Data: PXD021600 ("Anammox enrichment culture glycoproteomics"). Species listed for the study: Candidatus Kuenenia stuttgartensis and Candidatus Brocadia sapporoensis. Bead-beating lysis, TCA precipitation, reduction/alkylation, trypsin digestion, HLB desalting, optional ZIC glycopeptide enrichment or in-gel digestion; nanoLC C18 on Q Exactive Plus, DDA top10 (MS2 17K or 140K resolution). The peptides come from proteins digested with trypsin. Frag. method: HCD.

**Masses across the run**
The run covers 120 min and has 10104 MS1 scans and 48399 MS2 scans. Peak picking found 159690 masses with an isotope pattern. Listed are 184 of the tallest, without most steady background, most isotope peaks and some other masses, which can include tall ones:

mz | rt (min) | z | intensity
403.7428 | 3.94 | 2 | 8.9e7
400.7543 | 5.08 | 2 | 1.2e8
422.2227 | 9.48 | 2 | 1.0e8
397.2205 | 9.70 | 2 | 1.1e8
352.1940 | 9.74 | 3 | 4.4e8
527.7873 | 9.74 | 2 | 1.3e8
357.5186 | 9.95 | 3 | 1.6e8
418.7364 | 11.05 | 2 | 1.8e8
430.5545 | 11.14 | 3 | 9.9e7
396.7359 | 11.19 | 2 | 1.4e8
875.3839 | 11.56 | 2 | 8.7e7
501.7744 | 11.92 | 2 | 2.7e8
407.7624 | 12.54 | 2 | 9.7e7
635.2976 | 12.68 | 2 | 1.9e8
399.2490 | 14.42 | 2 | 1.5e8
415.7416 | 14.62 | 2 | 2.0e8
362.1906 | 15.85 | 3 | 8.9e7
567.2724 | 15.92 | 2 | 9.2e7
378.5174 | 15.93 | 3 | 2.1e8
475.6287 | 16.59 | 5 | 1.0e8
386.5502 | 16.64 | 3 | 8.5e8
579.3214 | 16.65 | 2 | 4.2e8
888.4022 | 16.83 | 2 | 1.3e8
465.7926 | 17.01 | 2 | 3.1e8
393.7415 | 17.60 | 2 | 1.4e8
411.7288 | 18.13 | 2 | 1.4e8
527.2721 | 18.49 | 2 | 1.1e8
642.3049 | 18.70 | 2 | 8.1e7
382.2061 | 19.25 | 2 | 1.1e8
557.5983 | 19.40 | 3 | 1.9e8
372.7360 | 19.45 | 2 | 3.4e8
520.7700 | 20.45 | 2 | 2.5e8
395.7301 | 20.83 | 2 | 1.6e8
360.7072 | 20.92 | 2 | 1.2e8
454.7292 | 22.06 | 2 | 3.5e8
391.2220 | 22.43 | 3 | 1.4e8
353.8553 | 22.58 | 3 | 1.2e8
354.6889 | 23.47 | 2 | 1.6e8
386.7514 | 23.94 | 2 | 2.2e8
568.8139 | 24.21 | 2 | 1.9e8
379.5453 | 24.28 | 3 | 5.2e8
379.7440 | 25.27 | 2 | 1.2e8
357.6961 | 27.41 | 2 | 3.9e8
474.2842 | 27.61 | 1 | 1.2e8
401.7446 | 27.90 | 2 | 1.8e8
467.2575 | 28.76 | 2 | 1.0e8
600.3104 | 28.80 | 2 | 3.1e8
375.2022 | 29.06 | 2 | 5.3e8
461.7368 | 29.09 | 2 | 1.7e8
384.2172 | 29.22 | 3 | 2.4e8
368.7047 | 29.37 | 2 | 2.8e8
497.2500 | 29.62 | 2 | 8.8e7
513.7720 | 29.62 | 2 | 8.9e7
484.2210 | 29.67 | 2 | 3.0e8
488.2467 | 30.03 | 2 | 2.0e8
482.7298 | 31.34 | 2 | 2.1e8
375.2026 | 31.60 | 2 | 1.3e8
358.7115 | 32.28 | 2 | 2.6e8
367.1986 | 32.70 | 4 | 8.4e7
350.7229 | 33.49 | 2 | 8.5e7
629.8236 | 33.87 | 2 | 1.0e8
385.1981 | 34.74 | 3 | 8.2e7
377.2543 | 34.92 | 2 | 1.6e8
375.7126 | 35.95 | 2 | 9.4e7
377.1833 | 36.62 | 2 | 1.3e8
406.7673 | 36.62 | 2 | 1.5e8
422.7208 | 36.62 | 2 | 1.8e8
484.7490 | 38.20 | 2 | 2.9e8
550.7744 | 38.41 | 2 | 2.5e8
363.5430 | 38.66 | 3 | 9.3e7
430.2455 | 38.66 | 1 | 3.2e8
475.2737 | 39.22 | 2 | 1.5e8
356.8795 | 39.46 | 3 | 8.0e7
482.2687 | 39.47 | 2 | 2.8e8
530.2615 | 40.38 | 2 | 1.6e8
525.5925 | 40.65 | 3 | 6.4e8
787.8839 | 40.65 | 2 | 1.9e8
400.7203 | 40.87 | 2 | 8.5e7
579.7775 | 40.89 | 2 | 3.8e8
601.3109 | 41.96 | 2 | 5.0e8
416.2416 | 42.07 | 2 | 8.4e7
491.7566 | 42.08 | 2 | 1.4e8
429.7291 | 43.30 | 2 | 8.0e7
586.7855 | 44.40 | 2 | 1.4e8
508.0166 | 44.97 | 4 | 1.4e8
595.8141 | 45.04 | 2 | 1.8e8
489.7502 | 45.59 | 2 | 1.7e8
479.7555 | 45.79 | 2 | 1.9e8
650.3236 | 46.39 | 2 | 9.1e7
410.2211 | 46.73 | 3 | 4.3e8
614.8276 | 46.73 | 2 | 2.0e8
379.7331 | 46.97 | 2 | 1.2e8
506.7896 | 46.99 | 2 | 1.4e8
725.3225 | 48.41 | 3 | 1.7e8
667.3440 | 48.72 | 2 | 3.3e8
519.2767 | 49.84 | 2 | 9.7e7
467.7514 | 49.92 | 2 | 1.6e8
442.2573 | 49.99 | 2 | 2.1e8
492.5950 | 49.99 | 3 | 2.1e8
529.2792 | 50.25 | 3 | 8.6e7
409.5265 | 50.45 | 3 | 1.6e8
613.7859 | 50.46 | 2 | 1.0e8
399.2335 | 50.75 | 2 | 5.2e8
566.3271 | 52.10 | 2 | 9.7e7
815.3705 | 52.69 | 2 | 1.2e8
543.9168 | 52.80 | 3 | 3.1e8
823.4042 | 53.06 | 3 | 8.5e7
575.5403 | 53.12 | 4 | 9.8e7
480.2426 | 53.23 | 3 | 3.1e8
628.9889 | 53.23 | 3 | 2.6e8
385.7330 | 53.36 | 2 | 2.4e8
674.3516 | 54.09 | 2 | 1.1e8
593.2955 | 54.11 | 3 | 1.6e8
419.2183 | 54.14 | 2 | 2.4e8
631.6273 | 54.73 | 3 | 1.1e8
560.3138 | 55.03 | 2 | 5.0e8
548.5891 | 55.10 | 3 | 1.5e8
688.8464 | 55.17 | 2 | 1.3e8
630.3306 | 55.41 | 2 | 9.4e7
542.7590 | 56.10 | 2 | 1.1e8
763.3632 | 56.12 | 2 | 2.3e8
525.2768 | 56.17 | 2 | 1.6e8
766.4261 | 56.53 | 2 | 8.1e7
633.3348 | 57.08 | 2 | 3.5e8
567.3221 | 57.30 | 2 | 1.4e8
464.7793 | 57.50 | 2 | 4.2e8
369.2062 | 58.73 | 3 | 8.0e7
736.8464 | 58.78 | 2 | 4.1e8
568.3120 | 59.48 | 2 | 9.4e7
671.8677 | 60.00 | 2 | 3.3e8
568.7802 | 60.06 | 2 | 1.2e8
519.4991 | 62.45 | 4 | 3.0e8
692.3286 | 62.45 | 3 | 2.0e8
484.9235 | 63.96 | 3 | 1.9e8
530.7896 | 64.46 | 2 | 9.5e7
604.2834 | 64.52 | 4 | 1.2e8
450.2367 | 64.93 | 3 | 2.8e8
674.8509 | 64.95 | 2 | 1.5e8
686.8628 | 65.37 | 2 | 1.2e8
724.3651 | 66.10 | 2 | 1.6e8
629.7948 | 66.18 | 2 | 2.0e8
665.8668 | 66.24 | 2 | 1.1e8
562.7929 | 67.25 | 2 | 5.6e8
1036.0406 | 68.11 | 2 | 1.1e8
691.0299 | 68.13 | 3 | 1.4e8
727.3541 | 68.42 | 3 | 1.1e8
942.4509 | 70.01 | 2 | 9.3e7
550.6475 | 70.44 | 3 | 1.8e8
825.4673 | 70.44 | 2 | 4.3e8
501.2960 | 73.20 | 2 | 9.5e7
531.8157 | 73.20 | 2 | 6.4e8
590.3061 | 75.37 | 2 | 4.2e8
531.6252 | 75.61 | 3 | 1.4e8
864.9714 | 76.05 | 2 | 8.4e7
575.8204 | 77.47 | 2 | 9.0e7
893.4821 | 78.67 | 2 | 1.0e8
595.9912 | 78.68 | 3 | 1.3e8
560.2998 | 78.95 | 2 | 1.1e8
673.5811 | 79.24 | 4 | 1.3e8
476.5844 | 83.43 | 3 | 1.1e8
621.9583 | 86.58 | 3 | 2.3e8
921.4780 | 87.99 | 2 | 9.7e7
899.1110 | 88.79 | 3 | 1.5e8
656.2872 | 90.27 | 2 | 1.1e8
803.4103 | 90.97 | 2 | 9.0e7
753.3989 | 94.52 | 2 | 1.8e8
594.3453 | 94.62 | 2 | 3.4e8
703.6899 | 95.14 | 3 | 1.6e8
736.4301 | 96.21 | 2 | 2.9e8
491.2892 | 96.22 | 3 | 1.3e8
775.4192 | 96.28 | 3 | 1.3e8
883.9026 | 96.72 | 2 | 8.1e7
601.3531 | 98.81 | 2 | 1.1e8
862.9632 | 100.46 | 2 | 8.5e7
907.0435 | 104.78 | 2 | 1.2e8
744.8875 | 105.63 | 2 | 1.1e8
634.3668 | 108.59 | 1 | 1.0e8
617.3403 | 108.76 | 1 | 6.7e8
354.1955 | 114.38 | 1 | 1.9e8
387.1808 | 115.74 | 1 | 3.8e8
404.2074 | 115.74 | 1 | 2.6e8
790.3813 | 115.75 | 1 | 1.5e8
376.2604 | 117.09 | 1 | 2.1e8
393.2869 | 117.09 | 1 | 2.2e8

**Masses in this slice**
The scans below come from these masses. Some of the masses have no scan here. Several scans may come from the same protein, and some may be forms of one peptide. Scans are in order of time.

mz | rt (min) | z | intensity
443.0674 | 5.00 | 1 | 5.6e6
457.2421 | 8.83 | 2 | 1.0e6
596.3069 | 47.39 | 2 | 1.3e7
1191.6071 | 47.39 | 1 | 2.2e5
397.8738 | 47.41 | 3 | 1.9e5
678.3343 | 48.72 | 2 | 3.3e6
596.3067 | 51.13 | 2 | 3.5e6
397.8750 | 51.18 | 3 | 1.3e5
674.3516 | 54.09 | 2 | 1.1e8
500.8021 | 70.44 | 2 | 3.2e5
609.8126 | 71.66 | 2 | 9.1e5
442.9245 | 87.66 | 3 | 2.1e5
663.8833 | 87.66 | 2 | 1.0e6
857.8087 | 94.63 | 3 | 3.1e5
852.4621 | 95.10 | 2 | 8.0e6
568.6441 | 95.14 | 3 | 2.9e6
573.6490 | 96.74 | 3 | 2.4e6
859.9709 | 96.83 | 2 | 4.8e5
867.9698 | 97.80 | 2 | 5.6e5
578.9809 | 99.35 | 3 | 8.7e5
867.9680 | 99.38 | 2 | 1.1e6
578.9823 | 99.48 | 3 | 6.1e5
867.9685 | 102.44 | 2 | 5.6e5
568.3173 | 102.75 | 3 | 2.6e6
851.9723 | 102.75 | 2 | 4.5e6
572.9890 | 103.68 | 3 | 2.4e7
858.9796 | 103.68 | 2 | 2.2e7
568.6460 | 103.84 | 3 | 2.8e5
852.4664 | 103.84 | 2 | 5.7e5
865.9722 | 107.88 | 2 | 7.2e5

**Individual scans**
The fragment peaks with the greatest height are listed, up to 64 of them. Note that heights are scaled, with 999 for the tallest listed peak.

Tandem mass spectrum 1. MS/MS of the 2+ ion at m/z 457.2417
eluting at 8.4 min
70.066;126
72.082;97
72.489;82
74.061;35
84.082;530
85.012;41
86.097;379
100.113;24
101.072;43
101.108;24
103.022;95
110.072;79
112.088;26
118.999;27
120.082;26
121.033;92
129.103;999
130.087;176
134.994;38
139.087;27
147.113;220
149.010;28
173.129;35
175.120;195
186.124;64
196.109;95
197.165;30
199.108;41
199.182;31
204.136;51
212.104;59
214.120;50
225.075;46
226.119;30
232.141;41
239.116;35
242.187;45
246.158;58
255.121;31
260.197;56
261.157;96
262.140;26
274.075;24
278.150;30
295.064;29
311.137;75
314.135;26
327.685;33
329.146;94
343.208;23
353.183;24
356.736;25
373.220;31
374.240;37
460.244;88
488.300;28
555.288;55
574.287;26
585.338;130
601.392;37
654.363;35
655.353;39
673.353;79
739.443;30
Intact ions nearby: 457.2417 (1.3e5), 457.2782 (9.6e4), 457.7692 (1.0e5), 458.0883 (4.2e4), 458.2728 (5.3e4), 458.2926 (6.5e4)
Best candidate: [Formyl]-GKDPNIGGK
How sure: highly likely, 85%
Matched peaks:
70.066,Imm-P
84.082,Imm-K-17
86.097,Imm-L/I
101.108,Imm-K
129.103,y1-18
130.087,y1-17
147.113,y1
186.124,a2
196.109,b2-18
204.136,y2
214.120,b2
261.157,y3
311.137,b3-18
329.146,b3
374.240,y4
585.338,y6

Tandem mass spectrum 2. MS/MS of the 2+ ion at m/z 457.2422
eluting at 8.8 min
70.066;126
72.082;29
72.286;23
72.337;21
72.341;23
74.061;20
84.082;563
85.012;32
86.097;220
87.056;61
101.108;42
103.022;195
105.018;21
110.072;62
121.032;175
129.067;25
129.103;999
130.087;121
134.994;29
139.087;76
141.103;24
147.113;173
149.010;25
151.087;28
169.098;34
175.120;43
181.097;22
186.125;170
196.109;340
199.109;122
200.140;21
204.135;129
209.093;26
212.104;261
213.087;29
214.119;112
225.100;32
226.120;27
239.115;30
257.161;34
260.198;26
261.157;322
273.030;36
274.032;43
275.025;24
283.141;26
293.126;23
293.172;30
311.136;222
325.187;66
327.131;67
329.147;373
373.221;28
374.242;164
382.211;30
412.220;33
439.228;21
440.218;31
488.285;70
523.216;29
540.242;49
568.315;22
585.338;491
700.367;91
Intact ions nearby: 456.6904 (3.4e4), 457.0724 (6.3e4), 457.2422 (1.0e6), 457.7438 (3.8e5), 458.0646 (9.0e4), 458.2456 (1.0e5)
The same precursor as scan 1 and at about the same time. Shared peaks include that scan's b2, b3, y1, y2, y3, y4 and y6.
Best candidate: [Formyl]-GKDPNIGGK
How sure: highly likely, 90%
Matched peaks:
70.066,Imm-P
84.082,Imm-K-17
86.097,Imm-L/I
87.056,Imm-N
101.108,Imm-K
129.103,y1-18
130.087,y1-17
147.113,y1
186.125,a2
196.109,b2-18
204.135,y2
212.104,internal-PN
213.087,internal-DP
214.119,b2
261.157,y3
293.172,y6^2+
311.136,b3-18
325.187,internal-PNI
327.131,internal-DPN
329.147,b3
374.242,y4
382.211,internal-PNIG
440.218,internal-DPNI
488.285,y5
523.216,b5-17
540.242,b5
568.315,y6-17
585.338,y6
700.367,y7

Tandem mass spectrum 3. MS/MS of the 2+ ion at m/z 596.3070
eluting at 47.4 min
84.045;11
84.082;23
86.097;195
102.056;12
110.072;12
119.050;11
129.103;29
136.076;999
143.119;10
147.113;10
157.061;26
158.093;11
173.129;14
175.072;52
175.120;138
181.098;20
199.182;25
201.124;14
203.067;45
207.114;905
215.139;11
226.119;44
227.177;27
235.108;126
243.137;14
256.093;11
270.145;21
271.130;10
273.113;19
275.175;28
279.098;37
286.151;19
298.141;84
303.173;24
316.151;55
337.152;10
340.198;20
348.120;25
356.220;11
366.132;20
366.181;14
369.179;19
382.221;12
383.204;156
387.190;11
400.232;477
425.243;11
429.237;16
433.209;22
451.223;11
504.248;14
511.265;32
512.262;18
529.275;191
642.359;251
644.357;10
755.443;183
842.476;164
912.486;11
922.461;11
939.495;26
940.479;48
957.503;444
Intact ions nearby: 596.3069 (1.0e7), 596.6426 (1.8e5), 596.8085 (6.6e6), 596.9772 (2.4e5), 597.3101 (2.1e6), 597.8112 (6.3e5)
Best candidate: AYN[Deamidated]SLLEPQR
How sure: almost certain, 99%
Matched peaks:
84.045,Imm-E-18
86.097,Imm-L/I
102.056,Imm-E
136.076,Imm-Y
158.093,y1-17
173.129,internal-SL-28
175.072,internal-N[Deamidated]S-28
175.120,y1
199.182,internal-LL-28
201.124,internal-SL
203.067,internal-N[Deamidated]S
207.114,a2
215.139,internal-LE-28
226.119,internal-PQ
227.177,internal-LL
235.108,b2
243.137,internal-LE
279.098,internal-YN[Deamidated]
286.151,y2-17
298.141,internal-N[Deamidated]SL-18
316.151,internal-N[Deamidated]SL
348.120,internal-YN[Deamidated]S-18
356.220,internal-LLE
366.132,internal-YN[Deamidated]S
382.221,y3-18
383.204,y3-17
400.232,y3
429.237,internal-N[Deamidated]SLL
511.265,y4-18
529.275,y4
642.359,y5
755.443,y6
842.476,y7
939.495,y8-18
940.479,y8-17
957.503,y8

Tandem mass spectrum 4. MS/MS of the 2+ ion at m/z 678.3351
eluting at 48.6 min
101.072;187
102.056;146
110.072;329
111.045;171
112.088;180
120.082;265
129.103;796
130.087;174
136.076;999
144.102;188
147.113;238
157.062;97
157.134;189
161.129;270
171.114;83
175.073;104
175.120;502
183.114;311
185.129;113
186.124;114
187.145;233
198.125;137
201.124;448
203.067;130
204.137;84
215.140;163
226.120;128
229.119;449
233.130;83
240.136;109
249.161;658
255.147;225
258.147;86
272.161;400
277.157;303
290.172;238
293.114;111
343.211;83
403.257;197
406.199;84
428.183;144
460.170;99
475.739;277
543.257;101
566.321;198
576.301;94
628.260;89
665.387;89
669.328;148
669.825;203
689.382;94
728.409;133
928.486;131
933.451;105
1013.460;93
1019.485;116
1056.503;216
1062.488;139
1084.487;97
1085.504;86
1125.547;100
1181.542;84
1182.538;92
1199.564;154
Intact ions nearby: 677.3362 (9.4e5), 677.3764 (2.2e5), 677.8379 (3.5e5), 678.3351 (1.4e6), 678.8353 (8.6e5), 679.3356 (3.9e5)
Best candidate: LYEAELSANAPR + a sodium ion in place of a proton (+21.982 Da) (site open)
How sure: highly likely, 90%
Matched peaks:
102.056,Imm-E
112.088,Imm-R-17
136.076,Imm-Y
175.120,y1
249.161,a2
255.147,y2-17
272.161,internal-LSA
277.157,b2
343.211,y3
428.183,b3
628.260,b5
669.328,prec-18^2+
669.825,prec-17^2+
728.409,y7
928.486,y9
1013.460,b9
1056.503,a10
1062.488,y10-17
1084.487,b10
1181.542,b11
1182.538,b11 iso1

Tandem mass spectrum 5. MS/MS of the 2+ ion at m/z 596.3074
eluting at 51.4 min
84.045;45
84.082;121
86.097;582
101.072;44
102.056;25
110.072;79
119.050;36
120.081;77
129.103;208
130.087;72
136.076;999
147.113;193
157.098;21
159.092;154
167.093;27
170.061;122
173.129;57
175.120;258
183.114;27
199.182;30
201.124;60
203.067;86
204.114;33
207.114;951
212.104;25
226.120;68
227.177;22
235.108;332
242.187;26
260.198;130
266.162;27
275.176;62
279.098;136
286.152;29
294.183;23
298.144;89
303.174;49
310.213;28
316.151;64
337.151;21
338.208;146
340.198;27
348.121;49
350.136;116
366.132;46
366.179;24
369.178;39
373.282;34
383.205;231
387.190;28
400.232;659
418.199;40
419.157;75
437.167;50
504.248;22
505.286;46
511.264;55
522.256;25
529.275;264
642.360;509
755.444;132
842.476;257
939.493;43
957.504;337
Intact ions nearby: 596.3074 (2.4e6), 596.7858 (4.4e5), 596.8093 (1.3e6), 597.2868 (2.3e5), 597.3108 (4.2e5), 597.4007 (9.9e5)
Same precursor as scan 3, but 4 min later. Recurring here: scan 3's b2, y1, y3, y4, y5, y6, y7 and y8.
Best candidate: AYN[Deamidated]SLLEPQR
How sure: almost certain, 99%
Matched peaks:
84.045,Imm-E-18
86.097,Imm-L/I
101.072,Imm-Q
102.056,Imm-E
136.076,Imm-Y
173.129,internal-SL-28
175.120,y1
183.114,internal-SL-18
199.182,internal-LL-28
201.124,internal-SL
203.067,internal-N[Deamidated]S
207.114,a2
226.120,internal-PQ
227.177,internal-LL
235.108,b2
279.098,internal-YN[Deamidated]
286.152,y2-17
316.151,internal-N[Deamidated]SL
348.121,internal-YN[Deamidated]S-18
350.136,b3
366.132,internal-YN[Deamidated]S
383.205,y3-17
400.232,y3
419.157,b4-18
437.167,b4
511.264,y4-18
529.275,y4
642.360,y5
755.444,y6
842.476,y7
939.493,y8-18
957.504,y8

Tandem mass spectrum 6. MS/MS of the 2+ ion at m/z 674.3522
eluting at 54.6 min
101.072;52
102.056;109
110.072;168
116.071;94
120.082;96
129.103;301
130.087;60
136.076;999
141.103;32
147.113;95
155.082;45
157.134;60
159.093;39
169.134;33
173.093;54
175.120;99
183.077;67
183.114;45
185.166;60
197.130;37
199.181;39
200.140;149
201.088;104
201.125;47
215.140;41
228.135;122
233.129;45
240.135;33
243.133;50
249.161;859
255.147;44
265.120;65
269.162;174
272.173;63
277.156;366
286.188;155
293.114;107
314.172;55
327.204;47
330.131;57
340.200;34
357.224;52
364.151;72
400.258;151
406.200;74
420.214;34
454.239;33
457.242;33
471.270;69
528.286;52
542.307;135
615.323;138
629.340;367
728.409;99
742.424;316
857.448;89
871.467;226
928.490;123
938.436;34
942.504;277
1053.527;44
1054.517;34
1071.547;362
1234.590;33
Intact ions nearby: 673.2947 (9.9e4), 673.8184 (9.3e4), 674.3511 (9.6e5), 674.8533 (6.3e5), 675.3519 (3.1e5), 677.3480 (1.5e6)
Best candidate: no confident match

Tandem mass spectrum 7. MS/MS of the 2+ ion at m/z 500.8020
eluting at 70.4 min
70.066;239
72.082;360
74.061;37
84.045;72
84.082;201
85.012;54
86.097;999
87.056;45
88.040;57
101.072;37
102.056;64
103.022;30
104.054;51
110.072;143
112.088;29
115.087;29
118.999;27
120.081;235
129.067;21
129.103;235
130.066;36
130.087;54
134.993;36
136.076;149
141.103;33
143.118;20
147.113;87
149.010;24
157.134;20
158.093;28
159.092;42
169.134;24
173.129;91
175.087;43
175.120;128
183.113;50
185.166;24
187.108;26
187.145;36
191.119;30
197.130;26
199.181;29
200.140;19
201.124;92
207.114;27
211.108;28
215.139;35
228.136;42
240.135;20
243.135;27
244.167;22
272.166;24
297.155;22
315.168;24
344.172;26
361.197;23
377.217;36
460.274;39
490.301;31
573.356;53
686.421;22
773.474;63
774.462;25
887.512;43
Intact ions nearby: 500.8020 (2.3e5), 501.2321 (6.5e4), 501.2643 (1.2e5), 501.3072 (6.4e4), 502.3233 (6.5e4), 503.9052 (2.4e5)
Best candidate: INSLLVWR
How sure: almost certain, 98%
Matched peaks:
72.082,Imm-V
86.097,Imm-L/I
87.056,Imm-N
112.088,Imm-R-17
158.093,y1-17
159.092,Imm-W
173.129,internal-SL-28
175.120,y1
183.113,internal-SL-18
200.140,a2
201.124,internal-SL
211.108,b2-17
228.136,b2
297.155,b3-18
315.168,b3
344.172,y2-17
361.197,y2
460.274,y3
573.356,y4
686.421,y5
773.474,y6
887.512,y7

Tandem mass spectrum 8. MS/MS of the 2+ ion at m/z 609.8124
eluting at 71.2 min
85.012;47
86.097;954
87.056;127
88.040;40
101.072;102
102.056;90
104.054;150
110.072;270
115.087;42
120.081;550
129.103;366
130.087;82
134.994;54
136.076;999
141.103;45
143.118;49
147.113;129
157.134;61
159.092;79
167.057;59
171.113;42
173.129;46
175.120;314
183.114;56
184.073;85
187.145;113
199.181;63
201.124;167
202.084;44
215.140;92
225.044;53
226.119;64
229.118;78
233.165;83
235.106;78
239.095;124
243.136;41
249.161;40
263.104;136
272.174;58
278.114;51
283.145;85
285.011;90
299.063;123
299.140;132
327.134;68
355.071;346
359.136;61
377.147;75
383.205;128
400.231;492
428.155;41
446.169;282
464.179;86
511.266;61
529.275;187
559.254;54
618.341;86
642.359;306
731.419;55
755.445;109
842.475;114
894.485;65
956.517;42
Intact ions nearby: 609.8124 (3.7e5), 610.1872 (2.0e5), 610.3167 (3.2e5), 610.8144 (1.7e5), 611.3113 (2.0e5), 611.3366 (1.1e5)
Against scan 5, this peptide measures about 27.01 Da heavier. Shared peaks include scan 5's y1, y3, y4, y5, y6 and y7. Shifted by that mass: scan 5's b3 to 377.147, b4 to 464.179.
Best candidate: [Formyl]-AYNSLLEPQR
How sure: highly likely, 85%
Matched peaks:
86.097,Imm-L/I
87.056,Imm-N
101.072,Imm-Q
102.056,Imm-E
136.076,Imm-Y
173.129,internal-SL-28
175.120,y1
183.114,internal-SL-18
184.073,internal-NS-18
201.124,internal-SL
202.084,internal-NS
215.140,internal-LE-28
226.119,internal-PQ
235.106,a2
243.136,internal-LE
263.104,b2
278.114,internal-YN
359.136,b3-18
377.147,b3
383.205,y3-17
400.231,y3
446.169,b4-18
464.179,b4
511.266,y4-18
529.275,y4
559.254,b5-18
642.359,y5
755.445,y6
842.475,y7
956.517,y8

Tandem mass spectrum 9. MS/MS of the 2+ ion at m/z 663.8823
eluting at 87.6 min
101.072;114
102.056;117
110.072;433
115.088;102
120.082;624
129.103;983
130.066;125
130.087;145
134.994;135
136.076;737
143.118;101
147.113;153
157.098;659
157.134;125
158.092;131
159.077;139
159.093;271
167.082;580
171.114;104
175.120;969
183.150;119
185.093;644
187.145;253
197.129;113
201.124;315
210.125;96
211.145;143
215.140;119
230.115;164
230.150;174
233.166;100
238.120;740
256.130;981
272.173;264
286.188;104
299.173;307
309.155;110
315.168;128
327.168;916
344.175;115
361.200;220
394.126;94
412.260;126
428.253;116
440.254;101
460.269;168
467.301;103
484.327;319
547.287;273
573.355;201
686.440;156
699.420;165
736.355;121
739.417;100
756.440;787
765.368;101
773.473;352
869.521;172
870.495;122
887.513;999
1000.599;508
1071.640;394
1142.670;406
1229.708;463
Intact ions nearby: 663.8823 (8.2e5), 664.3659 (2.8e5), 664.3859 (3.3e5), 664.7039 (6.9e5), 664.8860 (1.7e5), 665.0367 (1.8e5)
Compared with scan 7, the neutral mass is about 326.16 Da heavier. Shared peaks include scan 7's y1, y2, y3, y4, y6 and y7.
Best candidate: PSAAINSLLVWR
How sure: almost certain, 99%
Matched peaks:
157.098,a2
158.092,y1-17
159.077,internal-SA
159.093,Imm-W
167.082,b2-18
175.120,y1
185.093,b2
201.124,internal-SL
230.115,internal-SAA
238.120,b3-18
256.130,b3
299.173,a4
309.155,b4-18
315.168,internal-INS
327.168,b4
344.175,y2-17
361.200,y2
412.260,a5
428.253,internal-INSL
440.254,b5
460.269,y3
573.355,y4
686.440,y5
756.440,y6-17
773.473,y6
870.495,y7-17
887.513,y7
1000.599,y8
1071.640,y9
1142.670,y10
1229.708,y11

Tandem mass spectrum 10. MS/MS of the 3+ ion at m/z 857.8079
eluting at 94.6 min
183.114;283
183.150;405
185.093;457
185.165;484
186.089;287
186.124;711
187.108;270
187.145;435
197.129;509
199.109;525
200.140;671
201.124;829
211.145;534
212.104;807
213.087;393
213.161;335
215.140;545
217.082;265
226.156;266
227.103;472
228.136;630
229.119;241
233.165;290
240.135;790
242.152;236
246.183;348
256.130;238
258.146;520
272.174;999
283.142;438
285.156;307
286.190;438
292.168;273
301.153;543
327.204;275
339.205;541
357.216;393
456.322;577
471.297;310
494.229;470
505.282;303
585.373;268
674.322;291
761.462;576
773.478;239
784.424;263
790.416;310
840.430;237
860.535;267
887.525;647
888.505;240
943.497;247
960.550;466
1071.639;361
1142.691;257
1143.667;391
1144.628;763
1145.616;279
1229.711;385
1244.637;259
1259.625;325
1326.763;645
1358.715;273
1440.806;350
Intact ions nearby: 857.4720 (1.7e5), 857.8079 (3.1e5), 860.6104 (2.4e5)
Best candidate: GKDPNIGGKYVNPSAAINSLLVWR with an M+2 precursor
How sure: more likely than not, 70%
Other contenders: GKDPN[Deamidated]IGGKYVNPSAAINSLLVWR with an M+1 precursor [less likely, 15%]
Deamidation and a 13C precursor both add about 1 Da.
Matched peaks, taking the likeliest candidate:
186.124,b2
283.142,b3-18
301.153,b3
773.478,y6
887.525,y7
1071.639,y9
1229.711,y11
1326.763,y12
1440.806,y13

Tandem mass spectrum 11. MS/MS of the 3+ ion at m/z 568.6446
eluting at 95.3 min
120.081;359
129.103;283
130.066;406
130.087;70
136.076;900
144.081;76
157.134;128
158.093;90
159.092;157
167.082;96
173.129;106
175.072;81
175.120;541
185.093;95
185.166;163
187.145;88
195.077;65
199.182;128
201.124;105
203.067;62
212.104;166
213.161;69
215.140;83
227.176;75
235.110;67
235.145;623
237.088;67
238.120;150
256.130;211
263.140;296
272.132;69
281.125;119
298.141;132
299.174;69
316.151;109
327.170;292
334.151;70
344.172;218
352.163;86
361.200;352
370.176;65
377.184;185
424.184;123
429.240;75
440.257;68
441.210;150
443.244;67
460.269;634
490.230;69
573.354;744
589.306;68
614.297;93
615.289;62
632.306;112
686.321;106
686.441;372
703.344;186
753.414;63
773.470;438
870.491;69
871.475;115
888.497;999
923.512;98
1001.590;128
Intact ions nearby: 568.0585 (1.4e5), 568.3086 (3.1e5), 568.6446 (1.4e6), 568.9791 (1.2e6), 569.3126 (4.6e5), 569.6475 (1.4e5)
Compared with scan 9, this peptide measures about 377.16 Da heavier. Shared peaks include scan 9's y1, y2, y3, y4, y5 and y6.
Best candidate: YVNPSAAIN[Deamidated]SLLVWR
How sure: almost certain, 99%
Matched peaks:
136.076,Imm-Y
158.093,y1-17
159.092,Imm-W
167.082,internal-PS-18
173.129,internal-SL-28
175.072,internal-N[Deamidated]S-28
175.120,y1
185.093,internal-PS
185.166,internal-LV-28
199.182,internal-LL-28
201.124,internal-SL
203.067,internal-N[Deamidated]S
212.104,internal-NP
213.161,internal-LV
227.176,internal-LL
235.145,a2
238.120,internal-PSA-18
256.130,internal-PSA
263.140,b2
298.141,internal-IN[Deamidated]S-18
316.151,internal-IN[Deamidated]S
327.170,internal-PSAA
344.172,y2-17
361.200,y2
370.176,internal-NPSA
377.184,b3
429.240,internal-IN[Deamidated]SL
443.244,y3-17
460.269,y3
573.354,y4
614.297,b6-18
632.306,b6
686.321,b7-17
686.441,y5
703.344,b7
773.470,y6
870.491,y7-18
871.475,y7-17
888.497,y7
1001.590,y8

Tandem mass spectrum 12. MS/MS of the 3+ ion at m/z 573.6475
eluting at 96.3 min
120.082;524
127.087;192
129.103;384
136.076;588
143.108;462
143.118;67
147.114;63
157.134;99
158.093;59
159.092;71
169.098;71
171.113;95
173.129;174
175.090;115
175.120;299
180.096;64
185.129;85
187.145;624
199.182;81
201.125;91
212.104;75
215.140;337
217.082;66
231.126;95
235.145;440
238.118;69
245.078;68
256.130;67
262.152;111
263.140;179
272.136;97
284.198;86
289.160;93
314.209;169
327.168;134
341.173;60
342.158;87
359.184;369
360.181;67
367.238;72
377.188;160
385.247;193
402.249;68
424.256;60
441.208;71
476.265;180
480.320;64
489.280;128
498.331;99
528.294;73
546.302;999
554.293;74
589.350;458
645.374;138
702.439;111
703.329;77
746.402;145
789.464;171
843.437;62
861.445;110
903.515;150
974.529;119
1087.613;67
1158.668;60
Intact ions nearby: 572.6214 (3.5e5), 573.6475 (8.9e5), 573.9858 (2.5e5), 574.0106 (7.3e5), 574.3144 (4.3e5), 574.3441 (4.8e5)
Compared with scan 11, this peptide measures about 15.01 Da heavier. Recurring here: that scan's b2, b3 and y1. Shifted by that mass: scan 11's y7 to 903.515.
Best candidate: YVNPSAAINSLLVW[Oxidation]R
How sure: more likely than not, 75%
Matched peaks:
136.076,Imm-Y
158.093,y1-17
159.092,Imm-W
175.120,y1
235.145,a2
238.118,internal-PSA-18
256.130,internal-PSA
263.140,b2
314.209,internal-SLL
327.168,internal-PSAA
359.184,y2-18
377.188,b3
476.265,y3
554.293,internal-PSAAIN
589.350,y4
702.439,y5
789.464,y6
903.515,y7
1158.668,y10

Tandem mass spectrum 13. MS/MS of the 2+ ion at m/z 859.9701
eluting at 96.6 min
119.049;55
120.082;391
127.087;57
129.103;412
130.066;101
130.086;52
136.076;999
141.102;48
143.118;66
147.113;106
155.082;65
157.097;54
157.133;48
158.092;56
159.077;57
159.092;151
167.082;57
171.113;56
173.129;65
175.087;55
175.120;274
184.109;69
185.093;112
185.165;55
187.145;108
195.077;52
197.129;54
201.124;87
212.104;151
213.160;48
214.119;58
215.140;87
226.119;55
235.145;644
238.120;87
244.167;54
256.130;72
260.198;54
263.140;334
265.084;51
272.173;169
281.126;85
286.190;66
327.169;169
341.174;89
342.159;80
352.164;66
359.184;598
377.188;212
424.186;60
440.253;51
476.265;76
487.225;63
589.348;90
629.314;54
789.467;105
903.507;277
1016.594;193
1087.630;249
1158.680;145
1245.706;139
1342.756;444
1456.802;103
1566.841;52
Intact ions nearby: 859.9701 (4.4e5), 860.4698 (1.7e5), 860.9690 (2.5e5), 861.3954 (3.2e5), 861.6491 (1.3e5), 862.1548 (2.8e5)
Relative to scan 11, this peptide measures about 15.01 Da heavier. Recurring here: scan 11's b2, b3 and y1. Moved by the same mass: scan 11's y7 to 903.507, y8 to 1016.594.
Best candidate: YVNPSAAINSLLVW[Oxidation]R
How sure: more likely than not, 70%
Matched peaks:
136.076,Imm-Y
157.097,internal-PS-28
158.092,y1-17
159.077,internal-SA
159.092,Imm-W
167.082,internal-PS-18
173.129,internal-SL-28
175.120,y1
184.109,internal-NP-28
185.093,internal-PS
185.165,internal-LV-28
201.124,internal-SL
212.104,internal-NP
213.160,internal-LV
214.119,internal-VN
235.145,a2
238.120,internal-PSA-18
256.130,internal-PSA
263.140,b2
327.169,internal-PSAA
359.184,y2-18
377.188,b3
440.253,internal-PSAAI
476.265,y3
589.348,y4
789.467,y6
903.507,y7
1016.594,y8
1087.630,y9
1158.680,y10
1245.706,y11
1342.756,b13
1456.802,y13

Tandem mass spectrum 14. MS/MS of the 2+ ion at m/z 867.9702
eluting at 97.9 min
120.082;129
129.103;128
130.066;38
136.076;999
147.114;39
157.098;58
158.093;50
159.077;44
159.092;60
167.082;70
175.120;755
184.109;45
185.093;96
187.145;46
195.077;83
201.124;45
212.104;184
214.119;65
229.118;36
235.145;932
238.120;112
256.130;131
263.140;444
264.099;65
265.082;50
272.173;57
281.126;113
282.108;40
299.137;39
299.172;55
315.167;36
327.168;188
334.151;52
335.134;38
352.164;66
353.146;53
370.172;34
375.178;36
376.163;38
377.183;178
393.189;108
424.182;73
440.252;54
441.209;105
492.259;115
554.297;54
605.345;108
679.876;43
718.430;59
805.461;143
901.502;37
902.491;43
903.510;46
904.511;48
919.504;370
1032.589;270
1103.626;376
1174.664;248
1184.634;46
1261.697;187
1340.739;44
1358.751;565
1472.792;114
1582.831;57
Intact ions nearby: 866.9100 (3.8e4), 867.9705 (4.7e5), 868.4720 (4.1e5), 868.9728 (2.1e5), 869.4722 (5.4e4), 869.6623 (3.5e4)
Relative to scan 11, this peptide measures about 31.01 Da heavier. Shared peaks include that scan's b2, b3 and y1. Shifted by that mass: scan 11's y7 to 919.504, y8 to 1032.589.
Best candidate: YVNPSAAINSLLVW[Dioxidation]R
How sure: highly likely, 90%
Matched peaks:
136.076,Imm-Y
157.098,internal-PS-28
158.093,y1-17
159.077,internal-SA
159.092,Imm-W
167.082,internal-PS-18
175.120,y1
184.109,internal-NP-28
185.093,internal-PS
201.124,internal-SL
212.104,internal-NP
214.119,internal-VN
235.145,a2
238.120,internal-PSA-18
256.130,internal-PSA
263.140,b2
281.126,internal-NPS-18
299.137,internal-NPS
299.172,internal-AIN
315.167,internal-INS
327.168,internal-PSAA
370.172,internal-NPSA
375.178,y2-18
376.163,y2-17
377.183,b3
393.189,y2
440.252,internal-PSAAI
492.259,y3
554.297,internal-PSAAIN
605.345,y4
679.876,y12^2+
718.430,y5
805.461,y6
901.502,y7-18
919.504,y7
1032.589,y8
1103.626,y9
1174.664,y10
1261.697,y11
1340.739,y12-18
1358.751,y12
1472.792,y13

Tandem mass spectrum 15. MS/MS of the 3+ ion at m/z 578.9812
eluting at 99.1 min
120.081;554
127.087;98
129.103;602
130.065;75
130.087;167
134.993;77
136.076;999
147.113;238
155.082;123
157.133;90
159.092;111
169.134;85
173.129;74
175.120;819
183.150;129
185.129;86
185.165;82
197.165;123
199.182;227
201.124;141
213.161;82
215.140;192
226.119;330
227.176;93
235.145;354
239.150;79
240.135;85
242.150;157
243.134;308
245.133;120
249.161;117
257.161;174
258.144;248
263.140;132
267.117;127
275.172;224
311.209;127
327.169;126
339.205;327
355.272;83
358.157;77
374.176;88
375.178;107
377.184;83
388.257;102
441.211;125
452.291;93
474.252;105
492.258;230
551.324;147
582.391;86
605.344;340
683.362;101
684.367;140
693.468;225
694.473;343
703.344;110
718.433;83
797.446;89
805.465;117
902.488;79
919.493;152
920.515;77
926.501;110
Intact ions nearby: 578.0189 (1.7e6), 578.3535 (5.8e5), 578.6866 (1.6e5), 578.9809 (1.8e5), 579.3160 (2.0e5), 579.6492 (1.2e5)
Same neutral mass as scan 14, in a different charge state. Shared peaks include that scan's b2, b3, y1, y3, y4, y5 and y6.
Best candidate: YVNPSAAINSLLVW[Dioxidation]R
How sure: highly likely, 90%
Matched peaks:
136.076,Imm-Y
159.092,Imm-W
175.120,y1
235.145,a2
263.140,b2
327.169,internal-PSAA
375.178,y2-18
377.184,b3
492.258,y3
605.344,y4
703.344,b7
718.433,y5
805.465,y6

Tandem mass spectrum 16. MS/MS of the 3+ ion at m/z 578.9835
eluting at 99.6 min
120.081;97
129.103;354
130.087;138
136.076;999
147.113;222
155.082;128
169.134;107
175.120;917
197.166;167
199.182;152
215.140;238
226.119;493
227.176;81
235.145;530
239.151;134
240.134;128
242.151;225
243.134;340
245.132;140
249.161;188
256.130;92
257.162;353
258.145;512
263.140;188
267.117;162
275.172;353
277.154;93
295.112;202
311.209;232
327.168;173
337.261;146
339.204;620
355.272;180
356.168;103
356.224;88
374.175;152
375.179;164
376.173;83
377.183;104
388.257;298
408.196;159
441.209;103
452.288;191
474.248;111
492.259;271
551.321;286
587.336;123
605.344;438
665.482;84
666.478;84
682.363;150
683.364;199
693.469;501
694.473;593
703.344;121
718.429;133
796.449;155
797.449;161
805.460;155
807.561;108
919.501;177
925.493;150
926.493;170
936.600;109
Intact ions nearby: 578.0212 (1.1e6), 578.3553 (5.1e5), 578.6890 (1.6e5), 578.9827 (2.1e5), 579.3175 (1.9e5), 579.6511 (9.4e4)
The same neutral mass as scan 14, at another charge, but 2 min later. Shared peaks include scan 14's b2, b3, y1, y3, y4, y5, y6 and y7.
Best candidate: YVNPSAAINSLLVW[Dioxidation]R
How sure: highly likely, 90%
Matched peaks:
136.076,Imm-Y
175.120,y1
235.145,a2
245.132,b2-18
256.130,internal-PSA
263.140,b2
327.168,internal-PSAA
375.179,y2-18
377.183,b3
474.248,y3-18
492.259,y3
587.336,y4-18
605.344,y4
703.344,b7
718.429,y5
805.460,y6
919.501,y7

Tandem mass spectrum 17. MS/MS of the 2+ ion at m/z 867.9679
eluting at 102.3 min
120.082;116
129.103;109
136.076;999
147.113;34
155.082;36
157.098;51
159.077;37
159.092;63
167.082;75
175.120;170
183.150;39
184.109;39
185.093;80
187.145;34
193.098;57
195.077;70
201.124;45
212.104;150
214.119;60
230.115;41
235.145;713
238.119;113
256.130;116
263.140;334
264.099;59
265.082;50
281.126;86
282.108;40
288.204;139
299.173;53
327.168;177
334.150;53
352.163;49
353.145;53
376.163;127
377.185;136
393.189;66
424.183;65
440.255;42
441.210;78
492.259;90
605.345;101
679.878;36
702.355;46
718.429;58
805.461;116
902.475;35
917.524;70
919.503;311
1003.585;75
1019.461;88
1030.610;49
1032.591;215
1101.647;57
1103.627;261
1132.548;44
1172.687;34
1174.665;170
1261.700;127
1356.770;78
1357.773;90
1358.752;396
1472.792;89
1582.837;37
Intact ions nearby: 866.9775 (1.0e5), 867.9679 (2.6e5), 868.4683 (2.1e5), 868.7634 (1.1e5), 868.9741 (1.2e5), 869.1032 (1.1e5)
The same neutral mass as scan 15, in a different charge state, but 3 min later. The peaks in common include that scan's b2, b3, y1, y3, y4, y5 and y6.
Best candidate: YVNPSAAINSLLVW[Dioxidation]R
How sure: highly likely, 90%
Matched peaks:
136.076,Imm-Y
157.098,internal-PS-28
159.077,internal-SA
159.092,Imm-W
167.082,internal-PS-18
175.120,y1
184.109,internal-NP-28
185.093,internal-PS
201.124,internal-SL
212.104,internal-NP
214.119,internal-VN
230.115,internal-SAA
235.145,a2
238.119,internal-PSA-18
256.130,internal-PSA
263.140,b2
299.173,internal-AIN
327.168,internal-PSAA
376.163,y2-17
377.185,b3
393.189,y2
440.255,internal-PSAAI
492.259,y3
605.345,y4
679.878,y12^2+
718.429,y5
805.461,y6
902.475,y7-17
919.503,y7
1032.591,y8
1103.627,y9
1174.665,y10
1261.700,y11
1358.752,y12
1472.792,y13

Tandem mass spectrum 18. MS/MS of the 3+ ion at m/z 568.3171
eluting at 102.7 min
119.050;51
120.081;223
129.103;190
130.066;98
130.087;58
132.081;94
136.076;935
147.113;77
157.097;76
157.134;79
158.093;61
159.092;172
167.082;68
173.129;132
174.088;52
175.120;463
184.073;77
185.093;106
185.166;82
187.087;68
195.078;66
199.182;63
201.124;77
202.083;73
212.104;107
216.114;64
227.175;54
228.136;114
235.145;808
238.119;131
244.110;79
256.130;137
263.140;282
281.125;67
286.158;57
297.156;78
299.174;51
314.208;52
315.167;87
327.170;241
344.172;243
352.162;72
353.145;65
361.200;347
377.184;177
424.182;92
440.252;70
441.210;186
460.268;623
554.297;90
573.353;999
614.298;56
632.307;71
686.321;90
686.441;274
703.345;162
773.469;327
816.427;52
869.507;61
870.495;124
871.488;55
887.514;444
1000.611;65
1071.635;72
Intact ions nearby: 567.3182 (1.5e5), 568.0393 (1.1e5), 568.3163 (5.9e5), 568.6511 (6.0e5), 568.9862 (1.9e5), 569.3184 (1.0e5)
Compared with scan 11, this peptide measures about 0.98 Da lighter. Shared peaks include scan 11's b6, b7, y1, y2, y3, y4, y5 and y6. Moved by the same mass: scan 11's y7 to 887.514.
Best candidate: YVNPSAAINSLLVWR
How sure: almost certain, 99%
Matched peaks:
136.076,Imm-Y
157.097,internal-PS-28
158.093,y1-17
159.092,Imm-W
167.082,internal-PS-18
173.129,internal-SL-28
174.088,internal-NS-28
175.120,y1
184.073,internal-NS-18
185.093,internal-PS
199.182,internal-LL-28
201.124,internal-SL
202.083,internal-NS
212.104,internal-NP
227.175,internal-LL
228.136,internal-IN
235.145,a2
238.119,internal-PSA-18
256.130,internal-PSA
263.140,b2
286.158,internal-VW
297.156,internal-INS-18
299.174,internal-AIN
314.208,internal-SLL
315.167,internal-INS
327.170,internal-PSAA
344.172,y2-17
361.200,y2
377.184,b3
440.252,internal-PSAAI
460.268,y3
554.297,internal-PSAAIN
573.353,y4
614.298,b6-18
632.307,b6
686.321,b7-17
686.441,y5
703.345,b7
773.469,y6
816.427,b8
869.507,y7-18
870.495,y7-17
887.514,y7
1071.635,y9

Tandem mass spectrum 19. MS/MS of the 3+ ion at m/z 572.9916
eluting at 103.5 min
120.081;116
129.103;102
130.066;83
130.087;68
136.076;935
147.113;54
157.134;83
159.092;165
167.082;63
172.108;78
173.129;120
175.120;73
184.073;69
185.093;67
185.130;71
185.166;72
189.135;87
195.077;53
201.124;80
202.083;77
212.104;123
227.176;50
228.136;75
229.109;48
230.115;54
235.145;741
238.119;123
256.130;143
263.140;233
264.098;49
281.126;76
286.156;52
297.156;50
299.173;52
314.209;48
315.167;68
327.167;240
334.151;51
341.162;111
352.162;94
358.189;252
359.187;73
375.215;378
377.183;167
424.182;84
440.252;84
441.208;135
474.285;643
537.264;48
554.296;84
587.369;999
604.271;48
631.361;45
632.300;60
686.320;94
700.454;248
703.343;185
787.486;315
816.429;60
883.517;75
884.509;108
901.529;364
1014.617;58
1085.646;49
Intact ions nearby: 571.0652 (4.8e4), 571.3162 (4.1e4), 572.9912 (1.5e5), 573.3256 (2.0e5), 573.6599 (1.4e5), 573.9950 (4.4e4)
Against scan 18, this peptide measures about 14.02 Da heavier. Shared peaks include that scan's b2, b3, b7 and b8. Shifted by that mass: that scan's y2 to 375.215, y3 to 474.285, y4 to 587.369, y5 to 700.454, y6 to 787.486.
Best candidate: YVNPSAAINSLLVWR[Methyl]
How sure: highly likely, 90%
Matched peaks:
136.076,Imm-Y
157.134,internal-AI-28
159.092,Imm-W
167.082,internal-PS-18
172.108,y1-17
173.129,internal-SL-28
184.073,internal-NS-18
185.093,internal-PS
185.130,internal-AI
189.135,y1
201.124,internal-SL
202.083,internal-NS
212.104,internal-NP
227.176,internal-LL
228.136,internal-IN
230.115,internal-SAA
235.145,a2
238.119,internal-PSA-18
256.130,internal-PSA
263.140,b2
286.156,internal-VW
297.156,internal-INS-18
299.173,internal-AIN
314.209,internal-SLL
315.167,internal-INS
327.167,internal-PSAA
358.189,y2-17
375.215,y2
377.183,b3
440.252,internal-PSAAI
474.285,y3
554.296,internal-PSAAIN
587.369,y4
686.320,b7-17
700.454,y5
703.343,b7
787.486,y6
816.429,b8
883.517,y7-18
884.509,y7-17
901.529,y7
1014.617,y8
1085.646,y9

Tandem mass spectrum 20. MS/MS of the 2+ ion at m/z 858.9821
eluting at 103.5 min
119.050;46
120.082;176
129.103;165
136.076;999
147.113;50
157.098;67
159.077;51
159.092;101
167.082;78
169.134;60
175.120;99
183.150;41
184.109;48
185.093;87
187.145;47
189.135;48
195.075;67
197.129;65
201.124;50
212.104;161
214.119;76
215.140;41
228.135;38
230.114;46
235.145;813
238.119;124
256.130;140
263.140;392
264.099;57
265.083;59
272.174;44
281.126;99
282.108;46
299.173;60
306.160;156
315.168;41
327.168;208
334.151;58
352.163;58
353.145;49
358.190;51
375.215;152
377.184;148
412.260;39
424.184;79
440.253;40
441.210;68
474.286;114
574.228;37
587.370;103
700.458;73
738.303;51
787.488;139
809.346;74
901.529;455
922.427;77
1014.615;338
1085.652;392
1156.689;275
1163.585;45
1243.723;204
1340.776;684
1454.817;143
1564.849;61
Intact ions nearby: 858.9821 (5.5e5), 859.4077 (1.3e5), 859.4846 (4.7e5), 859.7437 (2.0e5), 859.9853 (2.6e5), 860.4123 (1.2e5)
The same neutral mass as scan 19, at another charge and at about the same time. Shared peaks include scan 19's y2, y3, y4, y5, y6, y7, y8 and y9.
Best candidate: YVNPSAAINSLLVWR[Methyl]
How sure: highly likely, 90%
Matched peaks:
136.076,Imm-Y
157.098,internal-PS-28
159.077,internal-SA
159.092,Imm-W
167.082,internal-PS-18
184.109,internal-NP-28
185.093,internal-PS
189.135,y1
201.124,internal-SL
212.104,internal-NP
214.119,internal-VN
228.135,internal-IN
230.114,internal-SAA
235.145,a2
238.119,internal-PSA-18
256.130,internal-PSA
263.140,b2
299.173,internal-AIN
315.168,internal-INS
327.168,internal-PSAA
358.190,y2-17
375.215,y2
377.184,b3
440.253,internal-PSAAI
474.286,y3
587.370,y4
700.458,y5
787.488,y6
901.529,y7
1014.615,y8
1085.652,y9
1156.689,y10
1243.723,y11
1340.776,y12
1454.817,y13

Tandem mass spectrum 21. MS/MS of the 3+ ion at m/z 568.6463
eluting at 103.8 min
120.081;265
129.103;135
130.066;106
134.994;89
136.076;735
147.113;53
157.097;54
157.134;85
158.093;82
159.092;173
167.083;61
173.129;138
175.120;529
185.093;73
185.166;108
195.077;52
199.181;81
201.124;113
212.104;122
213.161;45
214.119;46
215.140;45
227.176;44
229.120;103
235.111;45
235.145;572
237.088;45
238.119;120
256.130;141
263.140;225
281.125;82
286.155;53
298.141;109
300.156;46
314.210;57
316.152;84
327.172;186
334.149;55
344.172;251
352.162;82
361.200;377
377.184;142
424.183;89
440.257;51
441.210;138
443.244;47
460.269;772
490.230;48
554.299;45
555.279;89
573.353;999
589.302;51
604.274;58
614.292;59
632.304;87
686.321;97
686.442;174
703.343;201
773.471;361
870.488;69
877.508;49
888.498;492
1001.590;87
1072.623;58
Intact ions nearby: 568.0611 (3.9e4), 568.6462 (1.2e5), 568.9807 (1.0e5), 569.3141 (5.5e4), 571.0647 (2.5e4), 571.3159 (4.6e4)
The same precursor as scan 11, but 8 min later. The peaks in common include that scan's y1, y2, y3, y4, y5, y6, y7 and y8.
Best candidate: YVNPSAAIN[Deamidated]SLLVWR
How sure: almost certain, 99%
Matched peaks:
136.076,Imm-Y
157.097,internal-PS-28
158.093,y1-17
159.092,Imm-W
167.083,internal-PS-18
173.129,internal-SL-28
175.120,y1
185.093,internal-PS
185.166,internal-LV-28
199.181,internal-LL-28
201.124,internal-SL
212.104,internal-NP
213.161,internal-LV
214.119,internal-VN
227.176,internal-LL
229.120,internal-IN[Deamidated]
235.145,a2
238.119,internal-PSA-18
256.130,internal-PSA
263.140,b2
286.155,internal-VW
298.141,internal-IN[Deamidated]S-18
300.156,internal-AIN[Deamidated]
314.210,internal-SLL
316.152,internal-IN[Deamidated]S
344.172,y2-17
361.200,y2
377.184,b3
443.244,y3-17
460.269,y3
555.279,internal-PSAAIN[Deamidated]
573.353,y4
614.292,b6-18
632.304,b6
686.321,b7-17
686.442,y5
703.343,b7
773.471,y6
870.488,y7-18
888.498,y7
1001.590,y8
1072.623,y9

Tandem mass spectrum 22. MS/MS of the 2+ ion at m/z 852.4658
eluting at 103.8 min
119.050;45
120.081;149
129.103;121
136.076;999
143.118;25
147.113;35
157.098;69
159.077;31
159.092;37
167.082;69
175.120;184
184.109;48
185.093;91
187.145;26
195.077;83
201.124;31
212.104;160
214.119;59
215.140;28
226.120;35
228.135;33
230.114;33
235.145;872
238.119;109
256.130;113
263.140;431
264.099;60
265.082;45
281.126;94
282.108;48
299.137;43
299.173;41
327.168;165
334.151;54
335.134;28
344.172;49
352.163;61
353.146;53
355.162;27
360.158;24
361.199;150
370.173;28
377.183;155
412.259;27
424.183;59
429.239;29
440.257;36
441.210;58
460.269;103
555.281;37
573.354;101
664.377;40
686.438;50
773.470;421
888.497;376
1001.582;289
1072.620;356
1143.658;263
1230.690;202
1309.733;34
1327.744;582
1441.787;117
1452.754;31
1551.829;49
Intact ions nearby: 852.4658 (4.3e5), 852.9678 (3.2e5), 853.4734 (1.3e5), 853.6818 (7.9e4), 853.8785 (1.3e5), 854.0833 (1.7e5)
The same neutral mass as scan 21, in a different charge state and at about the same time. Recurring here: scan 21's y2, y3, y4, y5, y6, y7, y8 and y9.
Best candidate: YVNPSAAIN[Deamidated]SLLVWR
How sure: almost certain, 99%
Matched peaks:
136.076,Imm-Y
157.098,internal-PS-28
159.077,internal-SA
159.092,Imm-W
167.082,internal-PS-18
175.120,y1
184.109,internal-NP-28
185.093,internal-PS
201.124,internal-SL
212.104,internal-NP
214.119,internal-VN
230.114,internal-SAA
235.145,a2
238.119,internal-PSA-18
256.130,internal-PSA
263.140,b2
281.126,internal-NPS-18
299.137,internal-NPS
327.168,internal-PSAA
344.172,y2-17
360.158,b3-17
361.199,y2
370.173,internal-NPSA
377.183,b3
429.239,internal-IN[Deamidated]SL
460.269,y3
555.281,internal-PSAAIN[Deamidated]
573.354,y4
664.377,y12^2+
686.438,y5
773.470,y6
888.497,y7
1001.582,y8
1072.620,y9
1143.658,y10
1230.690,y11
1309.733,y12-18
1327.744,y12
1441.787,y13

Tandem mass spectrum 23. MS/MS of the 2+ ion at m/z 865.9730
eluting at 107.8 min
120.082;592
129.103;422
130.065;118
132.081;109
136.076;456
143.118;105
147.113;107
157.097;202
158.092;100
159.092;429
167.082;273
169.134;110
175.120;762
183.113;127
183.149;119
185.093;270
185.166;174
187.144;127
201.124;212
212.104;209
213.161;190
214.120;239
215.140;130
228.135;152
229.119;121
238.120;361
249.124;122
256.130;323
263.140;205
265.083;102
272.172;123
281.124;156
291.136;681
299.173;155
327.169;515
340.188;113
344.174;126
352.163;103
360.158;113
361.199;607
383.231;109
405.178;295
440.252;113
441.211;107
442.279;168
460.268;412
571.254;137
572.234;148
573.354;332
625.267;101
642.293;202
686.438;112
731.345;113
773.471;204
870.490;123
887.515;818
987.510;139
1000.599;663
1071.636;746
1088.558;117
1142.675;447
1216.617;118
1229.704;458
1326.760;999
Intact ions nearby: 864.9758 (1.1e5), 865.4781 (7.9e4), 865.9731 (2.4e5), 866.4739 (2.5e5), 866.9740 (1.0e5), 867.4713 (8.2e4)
Against scan 18, this peptide measures about 28.00 Da heavier. Recurring here: that scan's y1, y2, y3, y4, y5, y6, y7 and y9. Moved by the same mass: that scan's b2 to 291.136, b3 to 405.178, b7 to 731.345.
Best candidate: [Formyl]-YVNPSAAINSLLVWR
How sure: more likely than not, 80%
Matched peaks:
136.076,Imm-Y
157.097,internal-PS-28
158.092,y1-17
159.092,Imm-W
167.082,internal-PS-18
175.120,y1
183.113,internal-SL-18
185.093,internal-PS
185.166,internal-LV-28
201.124,internal-SL
212.104,internal-NP
213.161,internal-LV
214.120,internal-VN
228.135,internal-IN
238.120,internal-PSA-18
256.130,internal-PSA
263.140,a2
291.136,b2
299.173,internal-AIN
327.169,internal-PSAA
344.174,y2-17
361.199,y2
405.178,b3
440.252,internal-PSAAI
460.268,y3
571.254,b5-18
572.234,b5-17
573.354,y4
642.293,b6-18
686.438,y5
731.345,b7
773.471,y6
870.490,y7-17
887.515,y7
1000.599,y8
1071.636,y9
1142.675,y10
1229.704,y11
1326.760,y12

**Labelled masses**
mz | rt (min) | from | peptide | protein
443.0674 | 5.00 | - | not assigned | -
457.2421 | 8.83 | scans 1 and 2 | [Formyl]-GKDPNIGGK | kuste2861
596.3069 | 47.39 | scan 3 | AYN[Deamidated]SLLEPQR | kuste2861
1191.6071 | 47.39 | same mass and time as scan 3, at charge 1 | AYN[Deamidated]SLLEPQR | kuste2861
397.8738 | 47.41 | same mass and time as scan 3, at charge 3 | AYN[Deamidated]SLLEPQR | kuste2861
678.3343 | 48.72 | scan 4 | LYEAELSANAPR and a sodium ion in place of a proton (+21.982 Da), position not fixed by the fragments | kuste2861
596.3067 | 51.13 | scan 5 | AYN[Deamidated]SLLEPQR | kuste2861
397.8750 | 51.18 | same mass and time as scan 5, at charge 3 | AYN[Deamidated]SLLEPQR | kuste2861
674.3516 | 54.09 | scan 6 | not assigned | -
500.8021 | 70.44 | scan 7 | INSLLVWR | kuste2861
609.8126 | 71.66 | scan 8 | [Formyl]-AYNSLLEPQR | kuste2861
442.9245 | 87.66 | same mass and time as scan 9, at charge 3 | PSAAINSLLVWR | kuste2861
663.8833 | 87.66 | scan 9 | PSAAINSLLVWR | kuste2861
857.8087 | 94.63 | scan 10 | GKDPNIGGKYVNPSAAINSLLVWR with an M+2 precursor (uncertain) | kuste2861
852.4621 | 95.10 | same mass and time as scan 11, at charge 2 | YVNPSAAIN[Deamidated]SLLVWR | kuste2861
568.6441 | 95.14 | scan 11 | YVNPSAAIN[Deamidated]SLLVWR | kuste2861
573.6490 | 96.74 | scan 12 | YVNPSAAINSLLVW[Oxidation]R (uncertain) | kuste2861, if the peptide is right
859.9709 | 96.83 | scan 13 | YVNPSAAINSLLVW[Oxidation]R (uncertain) | kuste2861, if the peptide is right
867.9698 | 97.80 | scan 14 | YVNPSAAINSLLVW[Dioxidation]R | kuste2861
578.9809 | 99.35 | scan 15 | YVNPSAAINSLLVW[Dioxidation]R | kuste2861
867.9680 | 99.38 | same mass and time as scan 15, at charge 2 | YVNPSAAINSLLVW[Dioxidation]R | kuste2861
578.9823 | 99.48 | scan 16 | YVNPSAAINSLLVW[Dioxidation]R | kuste2861
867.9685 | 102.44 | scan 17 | YVNPSAAINSLLVW[Dioxidation]R | kuste2861
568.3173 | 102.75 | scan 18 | YVNPSAAINSLLVWR | kuste2861
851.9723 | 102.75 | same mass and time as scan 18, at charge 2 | YVNPSAAINSLLVWR | kuste2861
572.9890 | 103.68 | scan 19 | YVNPSAAINSLLVWR[Methyl] | kuste2861
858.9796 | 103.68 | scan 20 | YVNPSAAINSLLVWR[Methyl] | kuste2861
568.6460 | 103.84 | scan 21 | YVNPSAAIN[Deamidated]SLLVWR | kuste2861
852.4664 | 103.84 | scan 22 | YVNPSAAIN[Deamidated]SLLVWR | kuste2861
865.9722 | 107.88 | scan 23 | [Formyl]-YVNPSAAINSLLVWR (uncertain) | kuste2861, if the peptide is right

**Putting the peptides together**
- Scans 1, 2, 3, 4, 5, 7, 8, 9, 10, 11, 14, 15, 16, 17, 18, 19, 20, 21 and 22: 7 peptides of Hydrazine synthase subunit alpha (kuste2861, Q1Q0T2, Kuenenia stuttgartiensis). These scans cover residues 715-760 of its 809 residues. Scans 12, 13 and 23 may belong here too.